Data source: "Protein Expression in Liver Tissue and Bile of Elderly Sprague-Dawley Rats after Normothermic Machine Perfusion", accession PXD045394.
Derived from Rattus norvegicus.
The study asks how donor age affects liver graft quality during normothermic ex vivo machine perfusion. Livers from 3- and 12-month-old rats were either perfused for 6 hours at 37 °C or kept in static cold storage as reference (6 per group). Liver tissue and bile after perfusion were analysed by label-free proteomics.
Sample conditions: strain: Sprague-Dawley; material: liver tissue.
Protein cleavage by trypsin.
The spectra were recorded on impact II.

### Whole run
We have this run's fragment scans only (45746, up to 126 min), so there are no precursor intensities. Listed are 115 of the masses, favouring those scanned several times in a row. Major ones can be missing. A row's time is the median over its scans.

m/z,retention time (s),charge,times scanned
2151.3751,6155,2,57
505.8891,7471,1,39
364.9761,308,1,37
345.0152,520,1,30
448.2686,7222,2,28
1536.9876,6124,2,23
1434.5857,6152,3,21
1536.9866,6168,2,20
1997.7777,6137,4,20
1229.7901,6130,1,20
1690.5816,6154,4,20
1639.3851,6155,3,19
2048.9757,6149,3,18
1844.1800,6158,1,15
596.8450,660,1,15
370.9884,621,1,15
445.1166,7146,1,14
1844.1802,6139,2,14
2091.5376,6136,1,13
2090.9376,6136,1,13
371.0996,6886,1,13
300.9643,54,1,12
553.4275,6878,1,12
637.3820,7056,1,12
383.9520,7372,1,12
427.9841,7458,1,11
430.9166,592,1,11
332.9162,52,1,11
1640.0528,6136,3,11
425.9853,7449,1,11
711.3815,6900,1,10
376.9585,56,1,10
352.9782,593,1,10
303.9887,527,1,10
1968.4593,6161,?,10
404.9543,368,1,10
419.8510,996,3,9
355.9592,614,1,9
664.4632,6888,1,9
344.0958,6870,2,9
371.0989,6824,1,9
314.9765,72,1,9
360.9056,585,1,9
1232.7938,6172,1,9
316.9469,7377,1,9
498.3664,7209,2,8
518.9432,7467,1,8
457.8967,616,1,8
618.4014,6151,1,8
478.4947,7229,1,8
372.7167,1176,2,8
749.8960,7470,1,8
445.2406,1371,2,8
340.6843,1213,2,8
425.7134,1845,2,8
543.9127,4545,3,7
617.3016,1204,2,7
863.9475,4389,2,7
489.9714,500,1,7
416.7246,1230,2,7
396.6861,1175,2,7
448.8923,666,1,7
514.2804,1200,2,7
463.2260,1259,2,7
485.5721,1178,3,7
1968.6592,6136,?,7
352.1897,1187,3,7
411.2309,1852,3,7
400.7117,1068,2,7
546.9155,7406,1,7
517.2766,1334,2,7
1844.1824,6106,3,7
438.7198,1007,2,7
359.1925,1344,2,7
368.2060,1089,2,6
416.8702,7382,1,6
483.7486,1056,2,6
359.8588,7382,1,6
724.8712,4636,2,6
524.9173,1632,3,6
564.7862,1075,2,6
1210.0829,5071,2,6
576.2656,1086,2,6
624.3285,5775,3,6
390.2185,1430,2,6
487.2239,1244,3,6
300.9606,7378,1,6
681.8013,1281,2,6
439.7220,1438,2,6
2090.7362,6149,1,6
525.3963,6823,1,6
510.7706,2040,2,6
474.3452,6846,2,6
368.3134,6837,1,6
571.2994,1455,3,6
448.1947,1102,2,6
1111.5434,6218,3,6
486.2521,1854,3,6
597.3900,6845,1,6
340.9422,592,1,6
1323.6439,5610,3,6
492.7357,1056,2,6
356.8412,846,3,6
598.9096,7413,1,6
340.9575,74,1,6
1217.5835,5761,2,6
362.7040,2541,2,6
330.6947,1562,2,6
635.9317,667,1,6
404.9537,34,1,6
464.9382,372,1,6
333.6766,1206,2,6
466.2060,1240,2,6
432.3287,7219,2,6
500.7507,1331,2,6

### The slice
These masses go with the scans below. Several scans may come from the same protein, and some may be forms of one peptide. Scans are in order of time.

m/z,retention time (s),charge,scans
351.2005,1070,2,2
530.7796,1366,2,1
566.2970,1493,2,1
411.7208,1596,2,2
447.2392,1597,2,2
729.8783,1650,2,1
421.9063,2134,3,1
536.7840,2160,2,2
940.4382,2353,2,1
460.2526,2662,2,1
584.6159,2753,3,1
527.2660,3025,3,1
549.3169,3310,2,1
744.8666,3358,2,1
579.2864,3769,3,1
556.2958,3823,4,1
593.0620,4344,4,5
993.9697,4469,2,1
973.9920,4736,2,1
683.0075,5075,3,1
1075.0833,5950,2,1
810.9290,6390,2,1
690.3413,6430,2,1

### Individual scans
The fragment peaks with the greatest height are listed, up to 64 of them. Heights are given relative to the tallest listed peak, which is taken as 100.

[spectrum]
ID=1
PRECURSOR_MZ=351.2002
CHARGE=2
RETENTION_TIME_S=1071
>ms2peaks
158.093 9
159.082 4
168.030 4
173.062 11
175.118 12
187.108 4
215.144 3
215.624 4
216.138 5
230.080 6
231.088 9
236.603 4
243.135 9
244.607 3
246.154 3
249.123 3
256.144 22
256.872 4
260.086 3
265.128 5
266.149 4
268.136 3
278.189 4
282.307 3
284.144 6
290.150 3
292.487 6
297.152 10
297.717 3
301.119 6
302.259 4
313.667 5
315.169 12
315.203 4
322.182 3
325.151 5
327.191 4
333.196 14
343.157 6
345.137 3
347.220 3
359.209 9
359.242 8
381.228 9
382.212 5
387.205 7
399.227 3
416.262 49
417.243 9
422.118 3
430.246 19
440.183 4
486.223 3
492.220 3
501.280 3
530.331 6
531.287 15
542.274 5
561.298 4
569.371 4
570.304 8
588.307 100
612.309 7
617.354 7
Proposed peptides: {"IGDGIAR": 0.99}
Peak assignments: [(175.12, "y1"), (246.15, "y2"), (359.24, "y3"), (416.26, "y4"), (531.29, "y5"), (266.15, "y5++"), (588.31, "y6"), (343.16, "b4"), (158.09, "y1-NH3"), (399.23, "y4-NH3"), (570.30, "y6-H2O"), (325.15, "b4-H2O")]

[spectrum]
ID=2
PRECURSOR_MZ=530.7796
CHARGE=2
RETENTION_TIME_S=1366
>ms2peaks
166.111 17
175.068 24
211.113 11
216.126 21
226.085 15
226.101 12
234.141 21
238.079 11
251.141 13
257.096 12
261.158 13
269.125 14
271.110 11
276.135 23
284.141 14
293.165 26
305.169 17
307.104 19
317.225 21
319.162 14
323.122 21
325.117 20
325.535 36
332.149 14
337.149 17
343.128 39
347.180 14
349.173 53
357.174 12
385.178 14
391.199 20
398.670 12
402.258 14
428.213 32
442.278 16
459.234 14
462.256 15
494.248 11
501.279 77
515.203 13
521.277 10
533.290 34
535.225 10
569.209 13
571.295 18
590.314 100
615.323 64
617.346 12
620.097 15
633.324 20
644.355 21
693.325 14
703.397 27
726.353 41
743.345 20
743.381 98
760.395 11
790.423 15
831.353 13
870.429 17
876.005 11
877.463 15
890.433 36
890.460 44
Proposed peptides: {"VAFQNPQTR": 0.99}
Peak assignments: [(501.28, "y4"), (251.14, "y4++"), (615.32, "y5"), (743.38, "y6"), (726.35, "y6-NH3")]

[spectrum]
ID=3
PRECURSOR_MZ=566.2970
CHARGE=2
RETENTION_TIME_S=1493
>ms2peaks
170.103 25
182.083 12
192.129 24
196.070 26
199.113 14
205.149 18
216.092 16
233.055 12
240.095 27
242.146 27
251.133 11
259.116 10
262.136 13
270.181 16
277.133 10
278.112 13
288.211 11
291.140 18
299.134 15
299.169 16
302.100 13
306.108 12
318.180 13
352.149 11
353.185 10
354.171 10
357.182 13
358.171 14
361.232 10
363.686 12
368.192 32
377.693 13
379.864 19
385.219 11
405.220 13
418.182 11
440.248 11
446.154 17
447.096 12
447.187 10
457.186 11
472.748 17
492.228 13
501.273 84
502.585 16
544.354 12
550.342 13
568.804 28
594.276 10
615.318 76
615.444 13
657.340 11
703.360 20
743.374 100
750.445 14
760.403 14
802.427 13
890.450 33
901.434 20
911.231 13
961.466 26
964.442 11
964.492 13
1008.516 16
Against scan 2, this peptide measures about 71.03 Da heavier. The peaks in common include that scan's y4, y5 and y6.
Proposed peptides: {"AVAFQNPQTR": 0.99}
Peak assignments: [(501.27, "y4"), (615.32, "y5"), (743.37, "y6"), (890.45, "y7"), (961.47, "y8"), (242.15, "b3"), (363.69, "y6-NH3++"), (318.18, "int. VAF")]

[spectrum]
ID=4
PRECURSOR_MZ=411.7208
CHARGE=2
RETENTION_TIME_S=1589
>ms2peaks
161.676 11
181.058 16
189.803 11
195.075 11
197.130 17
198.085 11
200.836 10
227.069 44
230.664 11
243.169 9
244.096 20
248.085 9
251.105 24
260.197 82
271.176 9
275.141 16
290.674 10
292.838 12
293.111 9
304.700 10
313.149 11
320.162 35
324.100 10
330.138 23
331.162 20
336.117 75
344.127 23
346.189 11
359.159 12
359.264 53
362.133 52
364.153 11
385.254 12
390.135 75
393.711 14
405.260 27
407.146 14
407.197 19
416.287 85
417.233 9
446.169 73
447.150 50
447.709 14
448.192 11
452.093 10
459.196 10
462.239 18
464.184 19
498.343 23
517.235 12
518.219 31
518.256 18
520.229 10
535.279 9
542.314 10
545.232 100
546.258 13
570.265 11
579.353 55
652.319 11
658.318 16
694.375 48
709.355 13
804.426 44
Proposed peptides: {"QDYGVLK": 0.98}
Peak assignments: [(260.20, "y2"), (359.26, "y3"), (416.29, "y4"), (579.35, "y5"), (694.38, "y6"), (244.10, "b2"), (464.18, "b4"), (243.17, "y2-NH3"), (227.07, "b2-NH3"), (390.14, "b3-NH3"), (446.17, "b4-H2O"), (447.15, "b4-NH3"), (545.23, "b5-H2O"), (658.32, "b6-H2O"), (320.16, "int. YGV"), (336.12, "int. DYG")]

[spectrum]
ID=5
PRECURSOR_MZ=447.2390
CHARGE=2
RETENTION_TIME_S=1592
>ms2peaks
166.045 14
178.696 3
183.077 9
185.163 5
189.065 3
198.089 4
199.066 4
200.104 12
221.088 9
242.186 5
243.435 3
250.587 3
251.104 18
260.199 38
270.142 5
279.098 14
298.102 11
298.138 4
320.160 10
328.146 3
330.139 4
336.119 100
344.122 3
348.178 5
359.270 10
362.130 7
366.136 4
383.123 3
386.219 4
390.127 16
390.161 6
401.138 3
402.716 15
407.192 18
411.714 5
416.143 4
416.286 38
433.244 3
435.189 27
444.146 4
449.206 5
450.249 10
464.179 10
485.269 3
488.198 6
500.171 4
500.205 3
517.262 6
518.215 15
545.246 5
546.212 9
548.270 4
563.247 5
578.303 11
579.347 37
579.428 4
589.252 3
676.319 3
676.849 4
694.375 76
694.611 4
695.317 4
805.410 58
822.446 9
Against scan 4, the neutral mass is about 71.04 Da heavier. Recurring here: that scan's y2, y3, y4, y5 and y6.
Proposed peptides: {"AQDYGVLK": 0.99}
Peak assignments: [(260.20, "y2"), (359.27, "y3"), (416.29, "y4"), (579.35, "y5"), (694.38, "y6"), (822.45, "y7"), (411.71, "y7++"), (200.10, "b2"), (242.19, "y2-H2O"), (805.41, "y7-NH3"), (402.72, "y7-H2O++"), (183.08, "b2-NH3"), (298.10, "b3-NH3"), (251.10, "int. DY-CO"), (279.10, "int. DY"), (320.16, "int. YGV"), (336.12, "int. DYG"), (433.24, "int. YGVL"), (435.19, "int. DYGV"), (464.18, "int. QDYG")]

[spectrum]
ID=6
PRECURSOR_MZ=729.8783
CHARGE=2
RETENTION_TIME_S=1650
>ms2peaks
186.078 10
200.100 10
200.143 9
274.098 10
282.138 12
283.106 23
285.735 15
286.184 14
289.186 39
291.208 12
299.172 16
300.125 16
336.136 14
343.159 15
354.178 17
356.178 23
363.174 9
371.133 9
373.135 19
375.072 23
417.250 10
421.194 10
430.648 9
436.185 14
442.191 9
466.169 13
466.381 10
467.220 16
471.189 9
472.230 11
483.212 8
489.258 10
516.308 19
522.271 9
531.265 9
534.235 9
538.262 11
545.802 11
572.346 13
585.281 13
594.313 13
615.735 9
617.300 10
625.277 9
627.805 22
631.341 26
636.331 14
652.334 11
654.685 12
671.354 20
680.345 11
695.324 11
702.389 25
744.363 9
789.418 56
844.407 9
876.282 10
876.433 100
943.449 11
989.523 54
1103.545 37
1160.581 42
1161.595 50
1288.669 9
Proposed peptides: {"VAQGNLSSADVQAAK": 0.99}
Peak assignments: [(289.19, "y3"), (417.25, "y4"), (516.31, "y5"), (631.34, "y6"), (702.39, "y7"), (789.42, "y8"), (876.43, "y9"), (989.52, "y10"), (1160.58, "y12"), (1288.67, "y13"), (680.35, "y14++"), (299.17, "b3"), (943.45, "b10"), (671.35, "y14-H2O++"), (652.33, "b7-H2O"), (343.16, "int. DVQ"), (1161.60, "y12 isotope")]

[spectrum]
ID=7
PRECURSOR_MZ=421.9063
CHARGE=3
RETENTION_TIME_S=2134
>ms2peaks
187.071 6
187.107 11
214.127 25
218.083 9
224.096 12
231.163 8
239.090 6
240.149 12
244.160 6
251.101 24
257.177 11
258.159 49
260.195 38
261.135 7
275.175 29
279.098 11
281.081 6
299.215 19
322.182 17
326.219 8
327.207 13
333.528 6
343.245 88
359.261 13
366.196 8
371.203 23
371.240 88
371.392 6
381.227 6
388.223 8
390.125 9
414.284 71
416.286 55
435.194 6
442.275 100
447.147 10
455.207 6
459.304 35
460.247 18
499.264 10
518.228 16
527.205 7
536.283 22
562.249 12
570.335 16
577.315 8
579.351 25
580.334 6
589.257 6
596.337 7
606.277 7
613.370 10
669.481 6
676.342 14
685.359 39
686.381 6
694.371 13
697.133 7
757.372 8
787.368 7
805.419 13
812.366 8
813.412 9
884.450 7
Against scan 5, this peptide measures about 370.23 Da heavier. The peaks in common include scan 5's y2, y3, y4, y5 and y6. Shifted by that mass: that scan's b2 to 570.34 (b5 here).
Proposed peptides: {"RTIAQDYGVLK": 0.99}
Peak assignments: [(260.20, "y2"), (359.26, "y3"), (416.29, "y4"), (579.35, "y5"), (694.37, "y6"), (258.16, "b2"), (371.24, "b3"), (442.28, "b4"), (570.34, "b5"), (685.36, "b6"), (805.42, "y7-NH3"), (240.15, "b2-H2O"), (343.25, "a3"), (414.28, "a4"), (251.10, "int. DY-CO"), (279.10, "int. DY")]

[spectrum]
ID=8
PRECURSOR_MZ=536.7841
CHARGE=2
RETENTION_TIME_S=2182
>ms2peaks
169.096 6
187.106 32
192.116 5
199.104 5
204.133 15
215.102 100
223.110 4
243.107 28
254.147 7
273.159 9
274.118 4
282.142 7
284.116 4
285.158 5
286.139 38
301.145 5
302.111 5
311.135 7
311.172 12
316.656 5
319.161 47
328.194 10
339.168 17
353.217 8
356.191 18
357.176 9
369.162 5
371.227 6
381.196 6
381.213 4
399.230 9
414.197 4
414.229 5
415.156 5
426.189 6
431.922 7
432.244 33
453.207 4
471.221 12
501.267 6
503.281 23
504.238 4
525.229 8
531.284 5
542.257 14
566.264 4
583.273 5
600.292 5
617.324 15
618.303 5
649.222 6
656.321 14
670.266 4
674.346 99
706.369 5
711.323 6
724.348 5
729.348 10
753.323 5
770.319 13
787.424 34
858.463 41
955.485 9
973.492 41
Proposed peptides: {"VDALGNAIDGK": 0.99}
Peak assignments: [(204.13, "y2"), (319.16, "y3"), (432.24, "y4"), (503.28, "y5"), (617.32, "y6"), (674.35, "y7"), (787.42, "y8"), (858.46, "y9"), (973.49, "y10"), (215.10, "b2"), (286.14, "b3"), (600.29, "y6-NH3"), (955.49, "y10-H2O"), (381.21, "b4-H2O"), (187.11, "a2"), (243.11, "int. GNA"), (356.19, "int. ALGN"), (357.18, "int. DALG"), (414.20, "int. NAID")]

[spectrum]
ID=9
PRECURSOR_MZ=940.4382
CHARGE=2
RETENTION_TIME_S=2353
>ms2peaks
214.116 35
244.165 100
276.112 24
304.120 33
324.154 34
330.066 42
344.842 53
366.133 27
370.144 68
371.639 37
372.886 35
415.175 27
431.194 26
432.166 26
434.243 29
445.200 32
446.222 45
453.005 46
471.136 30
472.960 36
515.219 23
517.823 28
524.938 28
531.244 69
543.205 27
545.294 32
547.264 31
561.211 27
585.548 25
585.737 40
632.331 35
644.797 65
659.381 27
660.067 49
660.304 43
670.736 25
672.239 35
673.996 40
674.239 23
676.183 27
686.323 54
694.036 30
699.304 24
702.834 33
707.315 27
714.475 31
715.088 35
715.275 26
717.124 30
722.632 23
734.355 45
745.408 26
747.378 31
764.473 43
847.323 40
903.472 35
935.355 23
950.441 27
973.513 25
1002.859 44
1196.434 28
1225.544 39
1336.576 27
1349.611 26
Proposed peptides: {"VTDSQETESASSLVSDPK": 0.90}
Peak assignments: [(244.17, "y2"), (446.22, "y4"), (545.29, "y5"), (745.41, "y7"), (903.47, "y9"), (531.24, "b5")]

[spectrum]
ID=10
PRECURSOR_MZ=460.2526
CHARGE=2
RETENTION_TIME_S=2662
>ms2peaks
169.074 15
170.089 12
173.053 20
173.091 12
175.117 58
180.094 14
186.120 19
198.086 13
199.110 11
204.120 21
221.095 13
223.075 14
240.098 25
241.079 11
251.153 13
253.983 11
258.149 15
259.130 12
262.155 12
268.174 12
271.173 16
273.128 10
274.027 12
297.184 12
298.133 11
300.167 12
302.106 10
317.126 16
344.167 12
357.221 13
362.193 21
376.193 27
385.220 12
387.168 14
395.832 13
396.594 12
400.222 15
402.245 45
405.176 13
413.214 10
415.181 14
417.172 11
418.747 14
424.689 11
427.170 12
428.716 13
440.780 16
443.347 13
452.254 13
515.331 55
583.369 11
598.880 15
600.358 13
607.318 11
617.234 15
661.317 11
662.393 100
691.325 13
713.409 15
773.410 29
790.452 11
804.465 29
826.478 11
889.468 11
Proposed peptides: {"EQFLNIR": 0.99}
Peak assignments: [(175.12, "y1"), (402.25, "y3"), (515.33, "y4"), (662.39, "y5"), (790.45, "y6"), (405.18, "b3"), (271.17, "y2-NH3"), (385.22, "y3-NH3"), (240.10, "b2-H2O"), (241.08, "b2-NH3"), (387.17, "b3-H2O")]

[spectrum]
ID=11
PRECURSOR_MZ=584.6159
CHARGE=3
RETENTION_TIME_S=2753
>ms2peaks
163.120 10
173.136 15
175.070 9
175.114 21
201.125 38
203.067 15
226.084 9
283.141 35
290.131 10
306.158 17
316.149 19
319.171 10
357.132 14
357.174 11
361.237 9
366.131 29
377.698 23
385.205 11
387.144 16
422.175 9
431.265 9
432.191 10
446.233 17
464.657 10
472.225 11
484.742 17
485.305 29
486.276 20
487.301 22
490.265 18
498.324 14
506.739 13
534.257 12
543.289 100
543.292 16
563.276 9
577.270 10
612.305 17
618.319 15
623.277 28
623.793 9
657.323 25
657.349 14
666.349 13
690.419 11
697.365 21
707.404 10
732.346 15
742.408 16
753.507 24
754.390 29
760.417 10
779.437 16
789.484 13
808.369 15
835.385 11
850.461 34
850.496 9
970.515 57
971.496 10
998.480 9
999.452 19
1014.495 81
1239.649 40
Proposed peptides: {"SDYFPKPYPNPEAAR": 0.99}
Peak assignments: [(446.23, "y4"), (543.29, "y5"), (657.32, "y6"), (754.39, "y7"), (377.70, "y7++"), (1014.50, "y9"), (1239.65, "y11"), (203.07, "b2"), (366.13, "b3"), (835.39, "b7"), (998.48, "b8"), (175.07, "a2"), (697.37, "int. PKPYPN")]

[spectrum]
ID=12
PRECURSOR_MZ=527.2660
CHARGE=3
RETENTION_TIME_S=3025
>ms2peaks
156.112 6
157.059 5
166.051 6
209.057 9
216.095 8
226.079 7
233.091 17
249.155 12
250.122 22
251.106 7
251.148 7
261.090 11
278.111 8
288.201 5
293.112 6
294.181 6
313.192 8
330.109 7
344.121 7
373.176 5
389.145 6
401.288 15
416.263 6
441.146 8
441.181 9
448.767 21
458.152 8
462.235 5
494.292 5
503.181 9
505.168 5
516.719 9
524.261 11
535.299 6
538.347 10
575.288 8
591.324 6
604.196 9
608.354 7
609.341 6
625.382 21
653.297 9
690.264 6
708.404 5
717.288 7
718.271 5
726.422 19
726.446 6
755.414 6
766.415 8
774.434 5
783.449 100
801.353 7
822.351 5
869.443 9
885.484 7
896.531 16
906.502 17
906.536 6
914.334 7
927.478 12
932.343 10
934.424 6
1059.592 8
Proposed peptides: {"ENYNYLGTSHLLR": 0.99}
Peak assignments: [(288.20, "y2"), (401.29, "y3"), (538.35, "y4"), (625.38, "y5"), (313.19, "y5++"), (726.42, "y6"), (783.45, "y7"), (896.53, "y8"), (448.77, "y8++"), (1059.59, "y9"), (608.35, "y5-NH3"), (708.40, "y6-H2O"), (766.42, "y7-NH3"), (226.08, "b2-H2O"), (389.15, "b3-H2O"), (503.18, "b4-H2O"), (216.10, "a2"), (251.15, "int. HL"), (278.11, "int. NY")]

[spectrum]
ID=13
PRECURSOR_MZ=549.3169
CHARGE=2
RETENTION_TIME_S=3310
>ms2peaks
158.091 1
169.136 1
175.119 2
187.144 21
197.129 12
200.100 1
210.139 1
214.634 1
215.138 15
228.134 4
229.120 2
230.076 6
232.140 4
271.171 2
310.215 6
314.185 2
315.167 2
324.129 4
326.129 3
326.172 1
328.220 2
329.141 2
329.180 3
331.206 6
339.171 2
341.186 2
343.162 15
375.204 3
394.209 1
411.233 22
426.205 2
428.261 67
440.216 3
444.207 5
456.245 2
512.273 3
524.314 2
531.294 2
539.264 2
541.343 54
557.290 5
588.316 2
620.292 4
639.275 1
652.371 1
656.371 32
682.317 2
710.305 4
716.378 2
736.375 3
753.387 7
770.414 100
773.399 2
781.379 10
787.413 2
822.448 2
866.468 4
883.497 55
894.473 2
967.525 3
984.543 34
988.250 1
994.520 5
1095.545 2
Proposed peptides: {"ITINDLPVGR": 0.85, "ITLNDLPVGR": 0.10}
Leucine and isoleucine cannot be told apart here.
Peak assignments for the first candidate: [(175.12, "y1"), (232.14, "y2"), (331.21, "y3"), (428.26, "y4"), (541.34, "y5"), (656.37, "y6"), (770.41, "y7"), (883.50, "y8"), (984.54, "y9"), (215.14, "b2"), (328.22, "b3"), (557.29, "b5"), (158.09, "y1-NH3"), (314.19, "y3-NH3"), (411.23, "y4-NH3"), (524.31, "y5-NH3"), (753.39, "y7-NH3"), (866.47, "y8-NH3"), (967.53, "y9-NH3"), (197.13, "b2-H2O"), (310.22, "b3-H2O"), (652.37, "b6-H2O"), (187.14, "a2"), (228.13, "int. IN"), (229.12, "int. DL"), (230.08, "int. ND"), (326.17, "int. DLP"), (329.18, "int. TIN"), (343.16, "int. IND"), (444.21, "int. TIND"), (456.25, "int. INDL")]

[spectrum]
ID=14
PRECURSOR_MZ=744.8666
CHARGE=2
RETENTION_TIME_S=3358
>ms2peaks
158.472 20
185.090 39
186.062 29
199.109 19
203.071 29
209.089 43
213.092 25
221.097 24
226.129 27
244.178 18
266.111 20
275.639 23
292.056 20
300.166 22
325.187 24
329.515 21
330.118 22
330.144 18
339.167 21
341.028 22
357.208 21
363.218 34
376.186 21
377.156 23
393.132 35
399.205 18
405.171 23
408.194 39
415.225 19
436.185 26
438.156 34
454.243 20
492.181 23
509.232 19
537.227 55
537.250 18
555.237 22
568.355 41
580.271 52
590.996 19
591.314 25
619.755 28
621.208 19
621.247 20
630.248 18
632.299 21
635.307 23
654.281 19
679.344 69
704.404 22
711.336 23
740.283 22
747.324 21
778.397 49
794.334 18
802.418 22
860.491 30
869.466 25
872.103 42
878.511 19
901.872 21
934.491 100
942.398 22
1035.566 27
Proposed peptides: {"EPDNVGVVVFGNDK": 0.65}
Peak assignments: [(376.19, "y3"), (580.27, "y5"), (679.34, "y6"), (778.40, "y7"), (934.49, "y9"), (555.24, "b5"), (711.34, "b7"), (209.09, "b2-H2O"), (438.16, "b4-H2O"), (537.23, "b5-H2O"), (199.11, "a2")]

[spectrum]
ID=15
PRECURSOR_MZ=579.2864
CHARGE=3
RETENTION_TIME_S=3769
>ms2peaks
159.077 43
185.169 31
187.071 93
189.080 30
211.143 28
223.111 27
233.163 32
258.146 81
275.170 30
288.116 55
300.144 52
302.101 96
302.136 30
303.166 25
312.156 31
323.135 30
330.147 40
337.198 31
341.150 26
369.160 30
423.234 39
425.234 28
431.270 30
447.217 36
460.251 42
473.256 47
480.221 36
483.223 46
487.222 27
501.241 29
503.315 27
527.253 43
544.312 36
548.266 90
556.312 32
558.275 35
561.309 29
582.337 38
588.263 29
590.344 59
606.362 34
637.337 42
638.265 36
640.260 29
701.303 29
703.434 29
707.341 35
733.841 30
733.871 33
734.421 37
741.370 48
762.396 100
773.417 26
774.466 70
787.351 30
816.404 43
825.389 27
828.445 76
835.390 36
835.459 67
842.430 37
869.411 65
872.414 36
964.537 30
Proposed peptides: {"DADLTDAAQTQALFQK": 0.90}
Peak assignments: [(275.17, "y2"), (606.36, "y5"), (734.42, "y6"), (835.46, "y7"), (187.07, "b2"), (302.10, "b3"), (258.15, "y2-NH3"), (473.26, "y8-H2O++"), (159.08, "a2")]

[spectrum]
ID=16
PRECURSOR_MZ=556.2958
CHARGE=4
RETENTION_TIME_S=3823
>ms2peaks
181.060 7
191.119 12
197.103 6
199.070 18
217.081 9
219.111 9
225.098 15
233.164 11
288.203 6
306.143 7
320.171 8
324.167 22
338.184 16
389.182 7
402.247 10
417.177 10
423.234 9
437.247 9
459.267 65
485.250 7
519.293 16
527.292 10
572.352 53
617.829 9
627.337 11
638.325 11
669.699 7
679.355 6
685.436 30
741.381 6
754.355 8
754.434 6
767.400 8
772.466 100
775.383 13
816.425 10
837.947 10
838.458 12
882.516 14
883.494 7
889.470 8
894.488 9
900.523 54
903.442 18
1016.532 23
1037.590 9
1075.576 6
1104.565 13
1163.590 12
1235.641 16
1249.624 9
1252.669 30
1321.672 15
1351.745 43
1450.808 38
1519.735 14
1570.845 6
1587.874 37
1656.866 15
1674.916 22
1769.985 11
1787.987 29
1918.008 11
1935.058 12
Proposed peptides: {"ESAFLSHVVSQHQSLLGNIR": 0.99}
Peak assignments: [(288.20, "y2"), (402.25, "y3"), (459.27, "y4"), (572.35, "y5"), (685.44, "y6"), (772.47, "y7"), (900.52, "y8"), (1037.59, "y9"), (519.29, "y9++"), (1252.67, "y11"), (1351.75, "y12"), (1450.81, "y13"), (1587.87, "y14"), (1674.92, "y15"), (837.95, "y15++"), (1787.99, "y16"), (894.49, "y16++"), (1935.06, "y17"), (217.08, "b2"), (882.52, "y8-H2O"), (883.49, "y8-NH3"), (1235.64, "y11-NH3"), (617.83, "y11-H2O++"), (1570.85, "y14-NH3"), (1656.87, "y15-H2O"), (1769.99, "y16-H2O"), (1918.01, "y17-NH3"), (199.07, "b2-H2O"), (417.18, "b4-H2O"), (754.36, "b7-H2O"), (1519.74, "b14-H2O"), (191.12, "int. AF-CO"), (197.10, "int. SH-CO"), (219.11, "int. AF"), (225.10, "int. SH"), (306.14, "int. SAF"), (320.17, "int. LSH-H2O"), (324.17, "int. SHV"), (338.18, "int. LSH"), (423.23, "int. SHVV"), (485.25, "int. FLSH")]

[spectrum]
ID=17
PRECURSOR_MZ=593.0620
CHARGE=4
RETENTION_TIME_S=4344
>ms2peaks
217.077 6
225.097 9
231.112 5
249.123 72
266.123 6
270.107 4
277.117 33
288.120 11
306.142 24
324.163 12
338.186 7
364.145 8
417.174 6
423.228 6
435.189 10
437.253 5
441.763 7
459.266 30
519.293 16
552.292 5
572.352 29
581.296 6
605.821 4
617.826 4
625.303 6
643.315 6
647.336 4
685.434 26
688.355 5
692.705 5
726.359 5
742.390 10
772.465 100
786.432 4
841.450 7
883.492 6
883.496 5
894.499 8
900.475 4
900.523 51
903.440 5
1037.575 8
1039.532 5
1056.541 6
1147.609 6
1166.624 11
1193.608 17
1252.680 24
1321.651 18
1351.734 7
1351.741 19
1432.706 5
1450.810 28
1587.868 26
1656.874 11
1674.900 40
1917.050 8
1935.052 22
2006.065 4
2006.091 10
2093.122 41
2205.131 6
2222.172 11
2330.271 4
Relative to scan 16, the neutral mass is about 147.06 Da heavier. The peaks in common include scan 16's y9++, y11, y12, y13, y14, y15, y16++ and y17. Shifted by that mass: scan 16's b2 to 364.15 (b3 here).
Proposed peptides: {"FESAFLSHVVSQHQSLLGNIR": 0.99}
Peak assignments: [(459.27, "y4"), (572.35, "y5"), (685.43, "y6"), (772.47, "y7"), (900.52, "y8"), (1037.58, "y9"), (519.29, "y9++"), (1252.68, "y11"), (1351.74, "y12"), (1450.81, "y13"), (1587.87, "y14"), (1674.90, "y15"), (894.50, "y16++"), (1935.05, "y17"), (2006.09, "y18"), (2093.12, "y19"), (2222.17, "y20"), (277.12, "b2"), (364.15, "b3"), (435.19, "b4"), (883.50, "y8-NH3"), (441.76, "y8-H2O++"), (1656.87, "y15-H2O"), (1917.05, "y17-H2O"), (2205.13, "y20-NH3"), (417.17, "b4-H2O"), (726.36, "b13-H2O++"), (249.12, "a2"), (225.10, "int. SH"), (266.12, "int. QH"), (270.11, "int. ESA-H2O"), (288.12, "int. ESA"), (306.14, "int. SAF"), (437.25, "int. LSHV")]

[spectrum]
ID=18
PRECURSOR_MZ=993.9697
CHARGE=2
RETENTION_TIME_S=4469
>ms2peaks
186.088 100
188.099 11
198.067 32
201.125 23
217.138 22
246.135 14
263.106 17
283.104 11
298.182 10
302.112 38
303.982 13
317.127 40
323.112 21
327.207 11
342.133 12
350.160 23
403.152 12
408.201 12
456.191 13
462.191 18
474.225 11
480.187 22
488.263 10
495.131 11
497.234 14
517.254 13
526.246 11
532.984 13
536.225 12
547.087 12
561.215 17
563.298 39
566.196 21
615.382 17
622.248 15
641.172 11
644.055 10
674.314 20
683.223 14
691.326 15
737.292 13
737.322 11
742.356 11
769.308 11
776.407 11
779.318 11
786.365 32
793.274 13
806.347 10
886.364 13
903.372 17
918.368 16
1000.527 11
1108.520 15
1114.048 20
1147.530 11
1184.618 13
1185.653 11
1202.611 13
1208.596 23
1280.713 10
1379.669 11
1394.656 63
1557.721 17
Proposed peptides: {"GQMIYWTDVTTQGSMIR": 0.90}
Peak assignments: [(563.30, "y5"), (1208.60, "y11"), (1394.66, "y12"), (1557.72, "y13"), (186.09, "b2"), (317.13, "b3"), (488.26, "y4-H2O")]

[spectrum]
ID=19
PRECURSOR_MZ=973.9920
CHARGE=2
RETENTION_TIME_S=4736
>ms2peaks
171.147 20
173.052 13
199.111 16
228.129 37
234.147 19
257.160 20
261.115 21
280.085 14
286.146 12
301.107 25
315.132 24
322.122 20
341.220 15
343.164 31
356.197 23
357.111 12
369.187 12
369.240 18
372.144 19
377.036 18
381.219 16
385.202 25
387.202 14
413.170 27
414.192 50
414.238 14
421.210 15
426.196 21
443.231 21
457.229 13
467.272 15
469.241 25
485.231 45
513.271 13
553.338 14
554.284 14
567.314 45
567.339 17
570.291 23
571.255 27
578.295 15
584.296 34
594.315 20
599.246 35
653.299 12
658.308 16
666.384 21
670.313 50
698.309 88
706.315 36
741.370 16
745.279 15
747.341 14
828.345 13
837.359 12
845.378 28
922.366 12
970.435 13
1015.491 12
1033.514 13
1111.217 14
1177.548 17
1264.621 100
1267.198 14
Proposed peptides: {"VVADGAGLPGEEWVFVSSK": 0.90}
Peak assignments: [(234.15, "y2"), (567.31, "y5"), (666.38, "y6"), (584.30, "y10++"), (1264.62, "y11"), (385.20, "b4"), (513.27, "b6"), (570.29, "b7"), (171.15, "a2"), (315.13, "int. ADGA"), (343.16, "int. VADG"), (413.17, "int. PGEE"), (421.21, "int. FVSS"), (599.25, "int. PGEEW")]

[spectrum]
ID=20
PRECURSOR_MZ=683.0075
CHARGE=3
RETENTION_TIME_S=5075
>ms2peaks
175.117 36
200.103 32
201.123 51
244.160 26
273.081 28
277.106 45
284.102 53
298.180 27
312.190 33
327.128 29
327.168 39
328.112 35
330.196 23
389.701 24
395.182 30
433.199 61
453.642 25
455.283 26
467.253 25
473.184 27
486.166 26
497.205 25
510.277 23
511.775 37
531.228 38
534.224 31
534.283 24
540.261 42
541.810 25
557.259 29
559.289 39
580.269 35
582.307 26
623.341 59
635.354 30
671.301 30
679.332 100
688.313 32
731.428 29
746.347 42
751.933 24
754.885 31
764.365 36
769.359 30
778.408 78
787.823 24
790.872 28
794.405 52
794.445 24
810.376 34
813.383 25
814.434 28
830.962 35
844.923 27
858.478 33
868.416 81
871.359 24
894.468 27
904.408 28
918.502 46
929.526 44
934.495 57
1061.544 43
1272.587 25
Proposed peptides: {"MSLNLEPDNVGVVVFGNDK": 0.90}
Peak assignments: [(433.20, "y4"), (580.27, "y5"), (679.33, "y6"), (778.41, "y7"), (389.70, "y7++"), (934.50, "y9"), (559.29, "b5"), (671.30, "b6-NH3")]

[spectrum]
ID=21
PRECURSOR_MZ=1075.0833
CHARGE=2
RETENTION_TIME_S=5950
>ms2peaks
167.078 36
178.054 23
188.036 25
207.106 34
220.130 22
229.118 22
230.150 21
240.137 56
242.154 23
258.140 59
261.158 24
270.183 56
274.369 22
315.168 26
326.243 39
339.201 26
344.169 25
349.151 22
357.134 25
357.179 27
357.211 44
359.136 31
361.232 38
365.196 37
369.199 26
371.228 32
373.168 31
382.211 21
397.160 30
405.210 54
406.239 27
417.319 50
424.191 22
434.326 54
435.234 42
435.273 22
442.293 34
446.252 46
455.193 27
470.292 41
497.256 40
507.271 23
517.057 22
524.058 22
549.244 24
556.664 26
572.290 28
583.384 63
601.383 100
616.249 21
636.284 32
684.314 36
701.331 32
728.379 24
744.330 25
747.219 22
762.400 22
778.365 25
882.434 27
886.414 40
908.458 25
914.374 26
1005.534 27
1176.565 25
Proposed peptides: {"GSLLVLGSANVDESLLGYLTK": 0.60}
Peak assignments: [(258.14, "b3"), (371.23, "b4"), (470.29, "b5"), (583.38, "b6"), (507.27, "y4-NH3"), (240.14, "b3-H2O"), (230.15, "a3")]

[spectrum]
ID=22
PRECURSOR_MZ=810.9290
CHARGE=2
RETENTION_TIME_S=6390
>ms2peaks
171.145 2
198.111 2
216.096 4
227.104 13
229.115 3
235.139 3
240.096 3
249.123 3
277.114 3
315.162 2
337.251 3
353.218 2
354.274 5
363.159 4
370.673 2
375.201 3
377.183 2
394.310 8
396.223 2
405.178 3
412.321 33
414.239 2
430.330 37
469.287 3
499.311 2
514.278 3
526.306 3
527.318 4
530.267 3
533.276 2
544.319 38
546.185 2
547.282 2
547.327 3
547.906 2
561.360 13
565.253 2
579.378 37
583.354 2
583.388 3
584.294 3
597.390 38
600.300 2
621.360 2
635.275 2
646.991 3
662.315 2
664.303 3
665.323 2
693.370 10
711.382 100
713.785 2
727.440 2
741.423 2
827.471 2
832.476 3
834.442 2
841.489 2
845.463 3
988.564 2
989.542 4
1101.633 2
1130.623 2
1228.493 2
Proposed peptides: {"[Carbamyl]-LKEIVTNFLAGFEP": 0.40}
Peak assignments: [(414.24, "b3"), (527.32, "b4"), (727.44, "b6"), (841.49, "b7"), (988.56, "b8"), (1101.63, "b9"), (227.10, "y2-H2O"), (396.22, "b3-H2O")]

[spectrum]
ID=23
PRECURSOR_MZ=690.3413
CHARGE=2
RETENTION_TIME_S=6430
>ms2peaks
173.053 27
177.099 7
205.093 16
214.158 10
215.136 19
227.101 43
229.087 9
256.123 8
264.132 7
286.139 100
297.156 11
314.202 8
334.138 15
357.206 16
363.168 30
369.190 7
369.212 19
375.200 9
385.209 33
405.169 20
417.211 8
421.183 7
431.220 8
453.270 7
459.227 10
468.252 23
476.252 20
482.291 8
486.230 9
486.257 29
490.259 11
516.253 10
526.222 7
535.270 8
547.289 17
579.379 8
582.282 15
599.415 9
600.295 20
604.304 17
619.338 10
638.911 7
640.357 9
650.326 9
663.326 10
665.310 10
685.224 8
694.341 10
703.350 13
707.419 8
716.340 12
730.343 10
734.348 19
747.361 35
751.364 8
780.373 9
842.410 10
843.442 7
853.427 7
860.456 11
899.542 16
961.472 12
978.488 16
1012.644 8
Proposed peptides: {"[Carbamyl]-EIVTNFLAGFEP": 0.90}
Peak assignments: [(173.05, "b1"), (286.14, "b2"), (385.21, "b3"), (486.26, "b4"), (600.30, "b5"), (747.36, "b6"), (860.46, "b7"), (227.10, "y2-H2O"), (468.25, "b4-H2O"), (582.28, "b5-H2O"), (730.34, "b6-NH3"), (334.14, "int. GFE"), (363.17, "int. TNF"), (375.20, "int. NFL"), (476.25, "int. TNFL")]

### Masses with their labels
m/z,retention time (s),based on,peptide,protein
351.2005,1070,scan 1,IGDGIAR,Atp5f1a
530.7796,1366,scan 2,VAFQNPQTR,Uqcrc2
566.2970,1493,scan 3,AVAFQNPQTR,Uqcrc2
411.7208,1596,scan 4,QDYGVLK,Prdx1
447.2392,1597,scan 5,AQDYGVLK,Prdx1
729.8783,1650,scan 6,VAQGNLSSADVQAAK,Uqcrc2
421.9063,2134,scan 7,RTIAQDYGVLK,Prdx1
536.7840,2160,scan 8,VDALGNAIDGK,Atp5f1a
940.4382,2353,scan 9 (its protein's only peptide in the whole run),VTDSQETESASSLVSDPK,Ttc1 (rests on one peptide)
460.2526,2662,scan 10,EQFLNIR,Uqcrc2
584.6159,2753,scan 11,SDYFPKPYPNPEAAR,Cyc1
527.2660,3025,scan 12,ENYNYLGTSHLLR,Uqcrc2
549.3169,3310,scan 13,ITINDLPVGR,Prdx1 (or a close relative)
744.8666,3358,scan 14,EPDNVGVVVFGNDK (uncertain),"Atp5f1a, if the peptide is right"
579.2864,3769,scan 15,DADLTDAAQTQALFQK,Gfus
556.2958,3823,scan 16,ESAFLSHVVSQHQSLLGNIR,Atp5f1a
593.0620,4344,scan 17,FESAFLSHVVSQHQSLLGNIR,Atp5f1a
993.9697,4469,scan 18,GQMIYWTDVTTQGSMIR,Lrp1
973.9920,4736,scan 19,VVADGAGLPGEEWVFVSSK,Gfus
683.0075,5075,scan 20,MSLNLEPDNVGVVVFGNDK,Atp5f1a
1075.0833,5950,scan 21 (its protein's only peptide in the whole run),GSLLVLGSANVDESLLGYLTK (uncertain),"Nadsyn1, if the peptide is right (rests on one peptide)"
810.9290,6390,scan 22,[Carbamyl]-LKEIVTNFLAGFEP (only a guess),"Atp5f1a, if the peptide is right"
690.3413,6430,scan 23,[Carbamyl]-EIVTNFLAGFEP,Atp5f1a

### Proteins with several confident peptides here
- Scans 1, 8, 16, 17, 20 and 23: 6 peptides of ATP synthase F(1) complex subunit alpha, mitochondrial (Atp5f1a, P15999). These scans cover residues 77-83, 105-123, 151-161, 507-527 and 542-553 of its 553 residues. Scans 14 and 22 may belong here too.
- Scans 2, 3, 6, 10 and 12: 5 peptides of Cytochrome b-c1 complex subunit 2, mitochondrial (Uqcrc2, P32551). These scans cover residues 71-83, 162-171, 234-240 and 360-374 of its 452 residues.
- Scans 4, 5, 7 and 13: 4 peptides of Peroxiredoxin-1 (Prdx1, Q63716). These scans cover residues 110-120 and 142-151 of its 199 residues. 1 of the peptides could also come from a close relative.
- Scans 15 and 19: 2 peptides of GDP-L-fucose synthase (Gfus, G3V762). These scans cover residues 26-60 of its 351 residues.